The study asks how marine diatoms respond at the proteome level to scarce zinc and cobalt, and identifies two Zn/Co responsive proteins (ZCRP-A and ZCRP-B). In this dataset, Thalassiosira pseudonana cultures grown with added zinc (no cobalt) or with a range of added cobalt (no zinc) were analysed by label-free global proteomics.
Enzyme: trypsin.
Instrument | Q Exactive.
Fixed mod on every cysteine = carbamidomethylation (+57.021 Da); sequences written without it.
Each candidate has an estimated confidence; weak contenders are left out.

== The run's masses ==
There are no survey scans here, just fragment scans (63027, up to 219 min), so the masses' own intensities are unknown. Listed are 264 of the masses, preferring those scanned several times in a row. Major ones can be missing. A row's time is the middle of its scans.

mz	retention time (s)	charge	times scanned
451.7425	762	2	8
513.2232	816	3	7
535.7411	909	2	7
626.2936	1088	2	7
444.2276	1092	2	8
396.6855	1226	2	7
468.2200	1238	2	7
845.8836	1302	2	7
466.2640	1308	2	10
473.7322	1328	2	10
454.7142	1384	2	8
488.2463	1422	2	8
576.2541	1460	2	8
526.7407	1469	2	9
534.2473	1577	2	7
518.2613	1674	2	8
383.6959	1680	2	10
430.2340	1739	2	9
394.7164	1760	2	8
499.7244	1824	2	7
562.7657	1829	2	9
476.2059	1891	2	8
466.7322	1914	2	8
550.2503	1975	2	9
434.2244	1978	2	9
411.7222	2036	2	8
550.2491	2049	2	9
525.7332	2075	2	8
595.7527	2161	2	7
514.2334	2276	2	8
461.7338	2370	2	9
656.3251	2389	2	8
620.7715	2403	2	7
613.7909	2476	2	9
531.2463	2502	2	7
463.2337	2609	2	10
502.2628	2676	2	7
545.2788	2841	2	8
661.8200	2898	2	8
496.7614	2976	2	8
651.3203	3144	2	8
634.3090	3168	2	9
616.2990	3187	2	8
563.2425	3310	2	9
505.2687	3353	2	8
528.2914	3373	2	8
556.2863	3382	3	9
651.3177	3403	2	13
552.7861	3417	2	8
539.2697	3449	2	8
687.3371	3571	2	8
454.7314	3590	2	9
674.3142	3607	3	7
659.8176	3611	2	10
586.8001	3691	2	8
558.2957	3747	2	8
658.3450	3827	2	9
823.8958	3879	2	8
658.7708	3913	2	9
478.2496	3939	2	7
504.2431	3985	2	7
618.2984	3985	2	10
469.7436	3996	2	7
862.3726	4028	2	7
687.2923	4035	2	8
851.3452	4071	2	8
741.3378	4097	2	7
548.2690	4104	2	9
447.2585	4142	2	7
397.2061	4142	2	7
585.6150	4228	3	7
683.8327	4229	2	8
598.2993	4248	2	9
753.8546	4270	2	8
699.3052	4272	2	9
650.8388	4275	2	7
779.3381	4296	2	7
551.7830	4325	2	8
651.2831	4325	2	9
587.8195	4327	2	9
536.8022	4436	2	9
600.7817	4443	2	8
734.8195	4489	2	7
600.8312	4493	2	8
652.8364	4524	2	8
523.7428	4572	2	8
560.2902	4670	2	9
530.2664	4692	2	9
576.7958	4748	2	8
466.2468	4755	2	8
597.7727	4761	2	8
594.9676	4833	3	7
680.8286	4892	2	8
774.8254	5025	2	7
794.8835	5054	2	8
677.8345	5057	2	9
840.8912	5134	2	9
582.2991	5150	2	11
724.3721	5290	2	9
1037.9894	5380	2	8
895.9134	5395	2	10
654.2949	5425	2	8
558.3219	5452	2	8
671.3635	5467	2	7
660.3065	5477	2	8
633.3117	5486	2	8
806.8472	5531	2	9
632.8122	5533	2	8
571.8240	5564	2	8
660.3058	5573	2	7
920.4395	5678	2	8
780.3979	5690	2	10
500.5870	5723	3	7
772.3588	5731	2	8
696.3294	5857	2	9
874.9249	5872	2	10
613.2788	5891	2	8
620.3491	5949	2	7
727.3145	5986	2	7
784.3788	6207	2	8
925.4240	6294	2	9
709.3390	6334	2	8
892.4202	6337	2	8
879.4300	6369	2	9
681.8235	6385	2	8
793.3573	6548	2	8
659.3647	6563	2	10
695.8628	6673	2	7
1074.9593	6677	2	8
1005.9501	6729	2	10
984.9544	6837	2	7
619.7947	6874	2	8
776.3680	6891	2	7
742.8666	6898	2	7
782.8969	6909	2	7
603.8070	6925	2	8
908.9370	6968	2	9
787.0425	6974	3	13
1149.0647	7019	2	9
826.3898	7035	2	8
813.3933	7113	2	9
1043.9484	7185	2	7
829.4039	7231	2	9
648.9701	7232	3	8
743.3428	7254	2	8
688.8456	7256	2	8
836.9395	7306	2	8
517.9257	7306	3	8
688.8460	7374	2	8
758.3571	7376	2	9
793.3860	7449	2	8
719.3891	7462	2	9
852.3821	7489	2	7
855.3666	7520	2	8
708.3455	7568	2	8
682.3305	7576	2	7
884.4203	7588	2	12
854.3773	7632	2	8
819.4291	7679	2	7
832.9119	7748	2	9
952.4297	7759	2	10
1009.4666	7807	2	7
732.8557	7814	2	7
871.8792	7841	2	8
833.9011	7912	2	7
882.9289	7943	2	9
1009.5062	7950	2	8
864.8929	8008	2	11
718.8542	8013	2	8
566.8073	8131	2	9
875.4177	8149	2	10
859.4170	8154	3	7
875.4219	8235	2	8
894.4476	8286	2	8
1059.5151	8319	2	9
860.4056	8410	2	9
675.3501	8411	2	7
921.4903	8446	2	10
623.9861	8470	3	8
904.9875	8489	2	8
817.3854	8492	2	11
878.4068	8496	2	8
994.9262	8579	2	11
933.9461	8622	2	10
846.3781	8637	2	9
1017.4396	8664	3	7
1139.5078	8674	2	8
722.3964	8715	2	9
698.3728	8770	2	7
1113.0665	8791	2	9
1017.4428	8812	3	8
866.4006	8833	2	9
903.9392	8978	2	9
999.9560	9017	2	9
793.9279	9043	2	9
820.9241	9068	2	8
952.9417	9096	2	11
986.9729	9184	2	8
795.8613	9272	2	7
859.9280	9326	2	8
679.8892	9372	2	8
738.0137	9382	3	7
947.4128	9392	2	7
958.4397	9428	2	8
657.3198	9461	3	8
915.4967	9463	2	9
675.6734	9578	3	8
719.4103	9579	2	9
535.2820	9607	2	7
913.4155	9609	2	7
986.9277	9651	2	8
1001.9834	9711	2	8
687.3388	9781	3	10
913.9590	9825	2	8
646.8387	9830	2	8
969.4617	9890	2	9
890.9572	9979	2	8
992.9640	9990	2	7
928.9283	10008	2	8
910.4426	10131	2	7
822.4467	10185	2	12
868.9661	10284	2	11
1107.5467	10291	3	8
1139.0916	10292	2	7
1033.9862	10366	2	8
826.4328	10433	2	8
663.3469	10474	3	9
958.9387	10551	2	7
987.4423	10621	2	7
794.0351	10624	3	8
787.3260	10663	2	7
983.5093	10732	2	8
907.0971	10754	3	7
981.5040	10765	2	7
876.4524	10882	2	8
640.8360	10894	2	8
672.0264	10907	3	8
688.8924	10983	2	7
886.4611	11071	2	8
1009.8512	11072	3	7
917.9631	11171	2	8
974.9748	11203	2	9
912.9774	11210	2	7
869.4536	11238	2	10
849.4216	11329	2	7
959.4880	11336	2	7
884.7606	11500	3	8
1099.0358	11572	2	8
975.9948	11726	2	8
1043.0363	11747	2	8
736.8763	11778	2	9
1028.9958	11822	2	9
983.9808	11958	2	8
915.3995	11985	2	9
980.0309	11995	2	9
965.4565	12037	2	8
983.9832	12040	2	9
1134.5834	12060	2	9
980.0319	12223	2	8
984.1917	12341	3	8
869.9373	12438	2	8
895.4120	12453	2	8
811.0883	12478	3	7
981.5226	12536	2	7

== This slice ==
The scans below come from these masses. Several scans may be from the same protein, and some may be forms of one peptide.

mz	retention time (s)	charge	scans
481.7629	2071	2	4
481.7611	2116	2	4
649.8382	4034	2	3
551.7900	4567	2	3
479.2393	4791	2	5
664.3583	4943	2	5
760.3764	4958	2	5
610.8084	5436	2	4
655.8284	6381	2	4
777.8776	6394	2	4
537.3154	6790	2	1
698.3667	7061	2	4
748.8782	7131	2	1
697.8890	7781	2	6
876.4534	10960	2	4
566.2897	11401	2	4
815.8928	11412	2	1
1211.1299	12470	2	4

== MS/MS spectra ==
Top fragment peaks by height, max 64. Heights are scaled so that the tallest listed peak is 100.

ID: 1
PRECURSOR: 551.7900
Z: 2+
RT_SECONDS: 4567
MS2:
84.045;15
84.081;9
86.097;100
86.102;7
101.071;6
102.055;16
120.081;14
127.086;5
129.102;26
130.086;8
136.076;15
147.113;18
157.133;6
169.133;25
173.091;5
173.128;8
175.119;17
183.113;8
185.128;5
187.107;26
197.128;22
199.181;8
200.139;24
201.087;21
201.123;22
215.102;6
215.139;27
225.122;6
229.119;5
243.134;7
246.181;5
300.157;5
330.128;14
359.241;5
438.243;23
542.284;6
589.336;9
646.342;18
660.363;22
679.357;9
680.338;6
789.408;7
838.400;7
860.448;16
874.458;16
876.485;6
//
Fragment matches: 84.045: imm E-H2O | 86.097: imm L/I | 102.055: a(1) | 175.119: y(1) | 215.139: a(2) | 225.122: b(2)-H2O | 243.134: b(2) | 359.241: y(3) | 589.336: y(5) | 660.363: y(6) | 789.408: y(7) | 860.448: y(8)
Proposed peptide: ELAEATELAR
P(correct): 99%
From: oligopeptidase A (THAPSDRAFT_26436, B8CE50, Thalassiosira pseudonana)

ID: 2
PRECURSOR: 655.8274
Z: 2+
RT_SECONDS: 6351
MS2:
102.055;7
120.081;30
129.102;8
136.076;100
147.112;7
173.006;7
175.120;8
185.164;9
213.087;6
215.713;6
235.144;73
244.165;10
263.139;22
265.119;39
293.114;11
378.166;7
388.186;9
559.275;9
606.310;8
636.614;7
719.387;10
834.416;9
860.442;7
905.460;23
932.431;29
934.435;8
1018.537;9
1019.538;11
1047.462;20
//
Fragment matches: 102.055: a(1) | 129.102: y(1)-H2O | 136.076: imm Y | 147.112: y(1) | 265.119: a(2) | 293.114: b(2) | 388.186: b(3)-H2O | 606.310: y(6) | 719.387: y(7) | 834.416: y(8) | 905.460: y(9) | 1018.537: y(10) | 1019.538: y(10)+i | 1047.462: b(10)-H2O
Proposed peptide: EYLADLSDTGVK
P(correct): 99%
From: Diatom pyrenoid component 2 domain-containing protein (THAPSDRAFT_21081, B8BSI9, Thalassiosira pseudonana)

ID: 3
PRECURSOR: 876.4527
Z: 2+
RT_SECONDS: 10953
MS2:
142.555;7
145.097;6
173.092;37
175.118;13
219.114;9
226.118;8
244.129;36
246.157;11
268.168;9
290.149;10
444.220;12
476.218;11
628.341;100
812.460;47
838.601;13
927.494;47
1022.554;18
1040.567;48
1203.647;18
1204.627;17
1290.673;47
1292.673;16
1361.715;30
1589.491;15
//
Fragment matches: 145.097: a(2) | 173.092: b(2) | 175.118: y(1) | 219.114: int(AF) | 226.118: b(3)-H2O | 244.129: b(3) | 246.157: y(2) | 290.149: int(AAF) | 444.220: b(5)-H2O | 628.341: y(6) | 812.460: y(8) | 927.494: y(9) | 1022.554: y(10)-H2O | 1040.567: y(10) | 1203.647: y(11) | 1290.673: y(12) | 1361.715: y(13)
Proposed peptide: TAAFASYLDALPVGEAR
P(correct): 99%
From: Diatom pyrenoid component 2 domain-containing protein (THAPSDRAFT_21081, B8BSI9, Thalassiosira pseudonana)

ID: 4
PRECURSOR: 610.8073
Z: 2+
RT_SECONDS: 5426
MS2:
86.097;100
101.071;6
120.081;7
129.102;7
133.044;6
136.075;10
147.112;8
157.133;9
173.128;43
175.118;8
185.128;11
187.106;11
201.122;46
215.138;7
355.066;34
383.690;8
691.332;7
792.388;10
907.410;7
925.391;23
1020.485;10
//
Fragment matches: 86.097: imm L/I | 173.128: a(2) | 175.118: y(1) | 201.122: b(2) | 691.332: y(6) | 792.388: y(7) | 907.410: y(8) | 1020.485: y(9)
Proposed peptide: SLLDTSDNLSR
P(correct): 99%
From: GrpE protein homolog (THAPSDRAFT_33653, B8BZM1, Thalassiosira pseudonana)

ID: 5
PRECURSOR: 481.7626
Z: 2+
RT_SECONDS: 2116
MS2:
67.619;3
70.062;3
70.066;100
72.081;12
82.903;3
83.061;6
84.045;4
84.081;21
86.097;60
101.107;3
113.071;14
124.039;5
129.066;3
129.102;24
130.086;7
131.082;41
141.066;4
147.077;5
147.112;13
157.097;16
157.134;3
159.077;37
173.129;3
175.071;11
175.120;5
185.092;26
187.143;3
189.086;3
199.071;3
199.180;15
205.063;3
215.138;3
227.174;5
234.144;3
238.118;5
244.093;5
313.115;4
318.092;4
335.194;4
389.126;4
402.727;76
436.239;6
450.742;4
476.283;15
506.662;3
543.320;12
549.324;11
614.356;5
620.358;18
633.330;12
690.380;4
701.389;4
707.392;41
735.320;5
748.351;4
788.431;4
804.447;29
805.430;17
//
Fragment matches: 70.066: imm P | 84.081: imm K-NH3 | 86.097: imm L/I | 101.107: imm K | 129.102: y(1)-H2O | 130.086: y(1)-NH3 | 131.082: a(2) | 141.066: b(2)-H2O | 147.112: y(1) | 157.097: int(SP-CO) | 159.077: b(2) | 185.092: int(SP) | 187.143: int(LT-CO) | 189.086: int(TS) | 215.138: int(LT) | 234.144: y(2) | 238.118: b(3)-H2O | 335.194: y(3) | 402.727: y(8)^2 | 436.239: y(4) | 549.324: y(5) | 620.358: y(6) | 707.392: y(7) | 804.447: y(8)
Proposed peptide: ASPSALTTSK
P(correct): 99%
From: Uncharacterized protein (THAPSDRAFT_8713, B8LBT9, Thalassiosira pseudonana)

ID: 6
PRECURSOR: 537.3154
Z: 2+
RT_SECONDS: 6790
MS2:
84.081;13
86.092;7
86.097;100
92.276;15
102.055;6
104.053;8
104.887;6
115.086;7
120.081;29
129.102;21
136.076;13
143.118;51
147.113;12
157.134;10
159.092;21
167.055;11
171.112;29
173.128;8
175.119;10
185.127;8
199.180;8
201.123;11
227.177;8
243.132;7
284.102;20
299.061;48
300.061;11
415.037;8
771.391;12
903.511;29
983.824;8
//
Fragment matches: no assignments
Proposed peptide: unassigned

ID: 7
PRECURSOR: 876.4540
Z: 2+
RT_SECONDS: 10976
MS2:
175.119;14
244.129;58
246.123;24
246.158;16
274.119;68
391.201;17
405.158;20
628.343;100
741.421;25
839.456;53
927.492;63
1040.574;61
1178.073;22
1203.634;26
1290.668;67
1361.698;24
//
Same precursor as scan 3 and at about the same time. Recurring here: scan 3's y(1), y(2), y(6), y(9), y(10), y(11), y(12) and y(13).
Fragment matches: 175.119: y(1) | 244.129: b(3) | 246.158: y(2) | 391.201: b(4) | 628.343: y(6) | 741.421: y(7) | 927.492: y(9) | 1040.574: y(10) | 1203.634: y(11) | 1290.668: y(12) | 1361.698: y(13)
Proposed peptide: TAAFASYLDALPVGEAR
P(correct): 99%
From: Diatom pyrenoid component 2 domain-containing protein (THAPSDRAFT_21081, B8BSI9, Thalassiosira pseudonana)

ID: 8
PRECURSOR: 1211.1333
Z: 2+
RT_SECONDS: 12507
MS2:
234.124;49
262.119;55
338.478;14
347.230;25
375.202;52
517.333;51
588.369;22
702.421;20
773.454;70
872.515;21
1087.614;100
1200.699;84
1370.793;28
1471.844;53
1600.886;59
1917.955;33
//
Fragment matches: 234.124: a(2) | 262.119: b(2) | 347.230: y(3) | 375.202: b(3) | 517.333: y(5) | 588.369: y(6) | 702.421: y(7) | 773.454: y(8) | 872.515: y(9) | 1087.614: y(11) | 1200.699: y(12) | 1370.793: y(14) | 1471.844: y(15) | 1600.886: y(16)
Proposed peptide: NFLESTEETGLLSQVANAGLLSK
P(correct): 99%
From: Uncharacterized protein (THAPSDRAFT_8713, B8LBT9, Thalassiosira pseudonana)

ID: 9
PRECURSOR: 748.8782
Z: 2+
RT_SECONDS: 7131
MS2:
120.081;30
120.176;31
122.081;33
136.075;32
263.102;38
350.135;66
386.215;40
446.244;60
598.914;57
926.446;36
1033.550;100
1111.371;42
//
Fragment matches: 120.081: imm F | 263.102: b(2) | 350.135: b(3) | 386.215: y(7)-NH3^2 | 446.244: y(4) | 1033.550: y(10)
Proposed peptide: FDSISASQLTPAMK via the M+1 peak
P(correct): 90%
From: oligopeptidase A (THAPSDRAFT_26436, B8CE50, Thalassiosira pseudonana)

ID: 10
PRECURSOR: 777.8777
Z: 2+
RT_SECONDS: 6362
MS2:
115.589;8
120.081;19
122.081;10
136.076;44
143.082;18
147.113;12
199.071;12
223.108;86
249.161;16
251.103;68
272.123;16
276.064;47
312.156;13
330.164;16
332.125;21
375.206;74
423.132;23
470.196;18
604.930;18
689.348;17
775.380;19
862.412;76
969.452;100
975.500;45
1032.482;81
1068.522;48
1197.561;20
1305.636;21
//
Fragment matches: 136.076: imm Y | 143.082: int(AA) | 147.113: y(1) | 223.108: a(2) | 251.103: b(2) | 375.206: y(3) | 775.380: y(8) | 862.412: y(9) | 975.500: y(10)
Proposed peptide: SYLDTISSGNAAPMK
P(correct): 90%
From: Diatom pyrenoid component 2 domain-containing protein (THAPSDRAFT_21081, B8BSI9, Thalassiosira pseudonana)

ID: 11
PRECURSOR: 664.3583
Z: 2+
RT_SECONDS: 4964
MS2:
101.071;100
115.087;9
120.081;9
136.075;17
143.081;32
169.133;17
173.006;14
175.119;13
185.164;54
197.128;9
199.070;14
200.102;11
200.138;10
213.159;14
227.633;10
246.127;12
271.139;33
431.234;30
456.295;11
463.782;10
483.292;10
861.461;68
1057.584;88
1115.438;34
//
Fragment matches: 101.071: imm Q | 115.087: a(2) | 136.075: imm Y | 143.081: b(2) | 169.133: int(PV-CO) | 175.119: y(1) | 197.128: int(PV) | 200.102: int(AQ) | 271.139: b(3) | 431.234: y(4) | 861.461: y(8) | 1057.584: y(10)
Proposed peptide: AAQPVPYGLQAGR
P(correct): 90%
From: Diatom pyrenoid component 2 domain-containing protein (THAPSDRAFT_21081, B8BSI9, Thalassiosira pseudonana)

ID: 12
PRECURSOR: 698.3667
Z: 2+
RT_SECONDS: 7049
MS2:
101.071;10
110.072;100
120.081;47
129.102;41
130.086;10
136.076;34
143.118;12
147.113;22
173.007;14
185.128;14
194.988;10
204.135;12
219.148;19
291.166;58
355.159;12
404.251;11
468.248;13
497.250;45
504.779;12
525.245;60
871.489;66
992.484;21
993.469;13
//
Fragment matches: 101.071: imm Q | 110.072: imm H | 129.102: y(1)-H2O | 130.086: y(1)-NH3 | 136.076: imm Y | 147.113: y(1) | 204.135: y(2) | 291.166: y(3) | 355.159: int(PEQ) | 404.251: y(4) | 468.248: int(PEQI) | 497.250: a(4) | 504.779: y(9)^2 | 525.245: b(4) | 871.489: y(8) | 992.484: b(8)
Proposed peptide: [-17.0265]-QLYHPEQIISGK
P(correct): 99%
From: Tubulin alpha chain (TUB1, B8C832, Thalassiosira pseudonana)

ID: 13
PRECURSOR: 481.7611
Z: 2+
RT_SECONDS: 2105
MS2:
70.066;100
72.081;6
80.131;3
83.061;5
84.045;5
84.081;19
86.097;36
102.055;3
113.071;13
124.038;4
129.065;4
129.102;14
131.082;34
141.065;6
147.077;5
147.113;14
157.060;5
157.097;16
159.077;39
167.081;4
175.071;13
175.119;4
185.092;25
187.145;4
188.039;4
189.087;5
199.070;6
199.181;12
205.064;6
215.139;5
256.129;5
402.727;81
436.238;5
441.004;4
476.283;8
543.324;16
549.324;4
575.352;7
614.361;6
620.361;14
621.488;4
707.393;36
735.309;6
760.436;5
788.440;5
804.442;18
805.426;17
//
The same precursor as scan 5 and at about the same time. The peaks in common include that scan's b(2), y(1), y(4), y(5), y(6), y(7), y(8) and y(8)^2.
Fragment matches: 70.066: imm P | 84.081: imm K-NH3 | 86.097: imm L/I | 129.102: y(1)-H2O | 131.082: a(2) | 141.065: b(2)-H2O | 147.113: y(1) | 157.097: int(SP-CO) | 159.077: b(2) | 167.081: int(SP-H2O) | 185.092: int(SP) | 187.145: int(LT-CO) | 189.087: int(TS) | 215.139: int(LT) | 256.129: b(3) | 402.727: y(8)^2 | 436.238: y(4) | 549.324: y(5) | 620.361: y(6) | 707.393: y(7) | 804.442: y(8)
Proposed peptide: ASPSALTTSK
P(correct): 99%
From: Uncharacterized protein (THAPSDRAFT_8713, B8LBT9, Thalassiosira pseudonana)

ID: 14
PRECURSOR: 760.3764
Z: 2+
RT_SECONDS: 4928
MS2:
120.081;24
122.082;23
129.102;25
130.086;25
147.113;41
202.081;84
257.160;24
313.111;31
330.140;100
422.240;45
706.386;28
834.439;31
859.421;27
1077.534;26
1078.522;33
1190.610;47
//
Fragment matches: 120.081: imm F | 129.102: y(1)-H2O | 130.086: y(1)-NH3 | 147.113: y(1) | 202.081: b(2) | 257.160: y(2)-H2O | 313.111: b(3)-NH3 | 330.140: b(3) | 422.240: y(3) | 706.386: y(6) | 834.439: y(7) | 1077.534: y(9) | 1190.610: y(10)
Proposed peptide: SNQLNEQANVFQK
P(correct): 99%
From: Synaptobrevin (THAPSDRAFT_263742, B8C8V5, Thalassiosira pseudonana)

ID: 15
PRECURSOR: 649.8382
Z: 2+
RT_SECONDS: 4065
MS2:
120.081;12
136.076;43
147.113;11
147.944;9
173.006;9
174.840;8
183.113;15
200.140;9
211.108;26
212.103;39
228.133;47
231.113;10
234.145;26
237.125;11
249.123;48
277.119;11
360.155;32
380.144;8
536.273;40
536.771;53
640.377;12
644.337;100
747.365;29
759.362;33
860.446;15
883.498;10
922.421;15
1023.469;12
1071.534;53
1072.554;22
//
Fragment matches: 147.113: y(1) | 200.140: a(2) | 211.108: b(2)-NH3 | 228.133: b(2) | 234.145: y(2) | 536.273: y(10)^2 | 536.771: y(10)^2+i | 747.365: y(7) | 860.446: y(8) | 1071.534: y(10)
Proposed peptide: INPNLNVNADSK
P(correct): 90%
From: PBP domain-containing protein (THAPSDRAFT_262506, B8C2R7, Thalassiosira pseudonana)
Probably mixed in: EFTYDPSQQGK/2 at m/z 650.29, with 277.119: b(2) | 644.337: y(6) | 759.362: y(7) | 922.421: y(8) | 1023.469: y(9)

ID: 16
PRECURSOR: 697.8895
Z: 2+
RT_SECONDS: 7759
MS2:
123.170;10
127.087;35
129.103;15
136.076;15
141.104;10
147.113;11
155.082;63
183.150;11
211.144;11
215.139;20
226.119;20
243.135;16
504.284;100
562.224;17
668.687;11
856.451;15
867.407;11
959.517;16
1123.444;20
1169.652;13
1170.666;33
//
Fragment matches: 127.087: a(2) | 129.103: y(1)-H2O | 136.076: imm Y | 147.113: y(1) | 155.082: b(2) | 183.150: int(PL-CO) | 211.144: int(PL) | 215.139: int(LE-CO) | 226.119: b(3) | 243.135: int(LE) | 504.284: y(4) | 959.517: y(8) | 1169.652: y(10)
Proposed peptide: GPAPLNLEVPPYK
P(correct): 90%
From: Cytochrome b-c1 complex subunit Rieske, mitochondrial (risp1, B8BX01, Thalassiosira pseudonana)

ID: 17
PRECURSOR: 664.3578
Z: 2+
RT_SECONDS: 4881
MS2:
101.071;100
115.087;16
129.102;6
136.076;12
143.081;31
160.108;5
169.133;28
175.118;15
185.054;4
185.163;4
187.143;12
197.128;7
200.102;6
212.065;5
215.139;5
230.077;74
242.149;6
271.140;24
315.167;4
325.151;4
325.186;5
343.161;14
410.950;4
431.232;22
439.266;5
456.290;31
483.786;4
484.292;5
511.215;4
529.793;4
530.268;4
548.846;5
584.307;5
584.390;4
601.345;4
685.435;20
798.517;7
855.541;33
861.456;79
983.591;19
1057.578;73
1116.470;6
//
Same precursor as scan 11. The peaks in common include that scan's b(2), b(3), y(1), y(4), y(8) and y(10).
Fragment matches: 101.071: imm Q | 115.087: a(2) | 136.076: imm Y | 143.081: b(2) | 175.118: y(1) | 271.140: b(3) | 325.186: int(QPV) | 431.232: y(4) | 601.345: y(6) | 861.456: y(8) | 1057.578: y(10)
Proposed peptide: AAQPVPYGLQAGR
P(correct): 99%
From: Diatom pyrenoid component 2 domain-containing protein (THAPSDRAFT_21081, B8BSI9, Thalassiosira pseudonana)

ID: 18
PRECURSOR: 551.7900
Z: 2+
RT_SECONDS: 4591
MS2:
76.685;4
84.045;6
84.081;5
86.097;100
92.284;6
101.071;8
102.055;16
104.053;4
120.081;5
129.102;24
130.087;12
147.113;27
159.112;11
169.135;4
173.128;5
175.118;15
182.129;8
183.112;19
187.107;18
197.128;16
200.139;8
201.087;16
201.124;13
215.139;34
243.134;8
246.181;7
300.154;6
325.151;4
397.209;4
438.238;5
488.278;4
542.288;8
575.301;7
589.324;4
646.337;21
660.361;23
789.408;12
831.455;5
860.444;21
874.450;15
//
Same precursor as scan 1 and at about the same time. Recurring here: scan 1's b(2), y(1), y(5), y(6), y(7) and y(8).
Fragment matches: 84.045: imm E-H2O | 86.097: imm L/I | 102.055: a(1) | 175.118: y(1) | 201.087: int(AE) | 215.139: a(2) | 243.134: b(2) | 488.278: y(4) | 589.324: y(5) | 660.361: y(6) | 789.408: y(7) | 860.444: y(8)
Proposed peptide: ELAEATELAR
P(correct): 98%
From: oligopeptidase A (THAPSDRAFT_26436, B8CE50, Thalassiosira pseudonana)

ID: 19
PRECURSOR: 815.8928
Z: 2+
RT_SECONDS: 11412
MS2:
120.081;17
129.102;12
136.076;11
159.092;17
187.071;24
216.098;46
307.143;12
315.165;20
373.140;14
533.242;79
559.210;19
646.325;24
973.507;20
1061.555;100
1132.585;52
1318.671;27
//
Fragment matches: 129.102: y(1)-H2O | 159.092: imm W | 187.071: b(2) | 307.143: y(2) | 373.140: b(4) | 533.242: y(4) | 559.210: b(5) | 646.325: y(5) | 973.507: y(8)
Proposed peptide: DAADWVDVILPECK
P(correct): 99%
From: SCP domain-containing protein (THAPSDRAFT_20786, B8BQN4, Thalassiosira pseudonana)

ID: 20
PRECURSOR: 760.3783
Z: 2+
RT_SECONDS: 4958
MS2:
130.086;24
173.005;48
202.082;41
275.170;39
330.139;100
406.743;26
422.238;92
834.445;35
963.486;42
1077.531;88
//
The same precursor as scan 14. Shared peaks include that scan's b(2), b(3), y(3), y(7) and y(9).
Fragment matches: 130.086: y(1)-NH3 | 202.082: b(2) | 275.170: y(2) | 330.139: b(3) | 422.238: y(3) | 834.445: y(7) | 963.486: y(8) | 1077.531: y(9)
Proposed peptide: SNQLNEQANVFQK
P(correct): 99%
From: Synaptobrevin (THAPSDRAFT_263742, B8C8V5, Thalassiosira pseudonana)

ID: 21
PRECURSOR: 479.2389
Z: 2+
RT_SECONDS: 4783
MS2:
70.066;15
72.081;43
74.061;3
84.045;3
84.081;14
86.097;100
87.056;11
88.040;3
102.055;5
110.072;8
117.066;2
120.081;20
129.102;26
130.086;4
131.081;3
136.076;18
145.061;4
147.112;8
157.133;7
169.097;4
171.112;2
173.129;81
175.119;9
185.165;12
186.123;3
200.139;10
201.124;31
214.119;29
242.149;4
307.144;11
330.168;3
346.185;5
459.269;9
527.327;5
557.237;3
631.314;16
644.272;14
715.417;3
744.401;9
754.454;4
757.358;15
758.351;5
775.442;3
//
Fragment matches: 84.081: imm K-NH3 | 86.097: imm L/I | 129.102: y(1)-H2O | 130.086: y(1)-NH3 | 136.076: imm Y | 147.112: y(1) | 173.129: a(2) | 201.124: b(2) | 307.144: y(2) | 557.237: y(4) | 644.272: y(5) | 757.358: y(6)
Proposed peptide: SILSSYCK
P(correct): 99%
From: Synaptobrevin (THAPSDRAFT_263742, B8C8V5, Thalassiosira pseudonana)

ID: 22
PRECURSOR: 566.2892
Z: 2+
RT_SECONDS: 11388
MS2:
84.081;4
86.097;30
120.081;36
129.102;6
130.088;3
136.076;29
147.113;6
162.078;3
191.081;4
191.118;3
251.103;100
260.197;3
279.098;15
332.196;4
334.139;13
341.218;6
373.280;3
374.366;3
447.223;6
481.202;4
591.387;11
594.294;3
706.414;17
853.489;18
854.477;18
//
Fragment matches: 84.081: imm K-NH3 | 86.097: imm L/I | 120.081: imm F | 129.102: y(1)-H2O | 130.088: y(1)-NH3 | 136.076: imm Y | 147.113: y(1) | 251.103: a(2) | 260.197: y(2) | 279.098: b(2) | 332.196: int(AFL) | 334.139: int(FDA) | 373.280: y(3) | 447.223: int(DAFL) | 591.387: y(5) | 706.414: y(6) | 853.489: y(7)
Proposed peptide: DYFDAFLLK
P(correct): 99%
From: Calcium/calmodulin-dependent protein kinase II association-domain domain-containing protein (PHATRDRAFT_39236, B7G7G0, Phaeodactylum tricornutum)

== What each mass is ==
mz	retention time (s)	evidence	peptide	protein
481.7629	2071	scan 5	ASPSALTTSK	Uncharacterized protein (B8LBT9)
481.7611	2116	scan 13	ASPSALTTSK	Uncharacterized protein (B8LBT9)
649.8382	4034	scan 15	INPNLNVNADSK	PBP domain-containing protein (B8C2R7)
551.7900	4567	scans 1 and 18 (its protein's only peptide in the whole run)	ELAEATELAR	oligopeptidase A (B8CE50) (rests on one peptide)
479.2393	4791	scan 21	SILSSYCK	Synaptobrevin (B8C8V5)
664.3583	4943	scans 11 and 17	AAQPVPYGLQAGR	Diatom pyrenoid component 2 domain-containing protein (B8BSI9)
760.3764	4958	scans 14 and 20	SNQLNEQANVFQK	Synaptobrevin (B8C8V5)
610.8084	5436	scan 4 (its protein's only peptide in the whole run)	SLLDTSDNLSR	GrpE protein homolog (B8BZM1) (rests on one peptide)
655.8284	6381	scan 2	EYLADLSDTGVK	Diatom pyrenoid component 2 domain-containing protein (B8BSI9)
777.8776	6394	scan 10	SYLDTISSGNAAPMK	Diatom pyrenoid component 2 domain-containing protein (B8BSI9)
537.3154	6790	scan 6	unknown	-
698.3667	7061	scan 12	[-17.0265]-QLYHPEQIISGK	TUB1
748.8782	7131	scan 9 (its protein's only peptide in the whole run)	FDSISASQLTPAMK via the M+1 peak	oligopeptidase A (B8CE50) (rests on one peptide)
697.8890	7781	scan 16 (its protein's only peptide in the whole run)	GPAPLNLEVPPYK	risp1 (rests on one peptide)
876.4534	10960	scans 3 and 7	TAAFASYLDALPVGEAR	Diatom pyrenoid component 2 domain-containing protein (B8BSI9)
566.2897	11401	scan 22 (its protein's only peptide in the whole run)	DYFDAFLLK	Calcium/calmodulin-dependent protein kinase II association-domain domain-containing protein (B7G7G0) (rests on one peptide)
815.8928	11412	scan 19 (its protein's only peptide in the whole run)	DAADWVDVILPECK	SCP domain-containing protein (B8BQN4) (rests on one peptide)
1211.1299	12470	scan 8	NFLESTEETGLLSQVANAGLLSK	Uncharacterized protein (B8LBT9)

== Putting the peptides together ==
- Scans 1, 9 and 18: 2 peptides of oligopeptidase A (THAPSDRAFT_26436, B8CE50, Thalassiosira pseudonana). These scans cover residues 26-39 and 335-344 of its 716 residues.
- Scans 2, 3, 7, 10, 11 and 17: 4 peptides of Diatom pyrenoid component 2 domain-containing protein (THAPSDRAFT_21081, B8BSI9, Thalassiosira pseudonana). These scans cover residues 185-197, 289-300, 329-345 and 355-369 of its 512 residues.
- Scans 5, 8 and 13: 2 peptides of Uncharacterized protein (THAPSDRAFT_8713, B8LBT9, Thalassiosira pseudonana). These scans cover residues 28-37 and 49-71 of its 195 residues.
- Scans 14, 20 and 21: 2 peptides of Synaptobrevin (THAPSDRAFT_263742, B8C8V5, Thalassiosira pseudonana). These scans cover residues 40-47 and 93-105 of its 159 residues.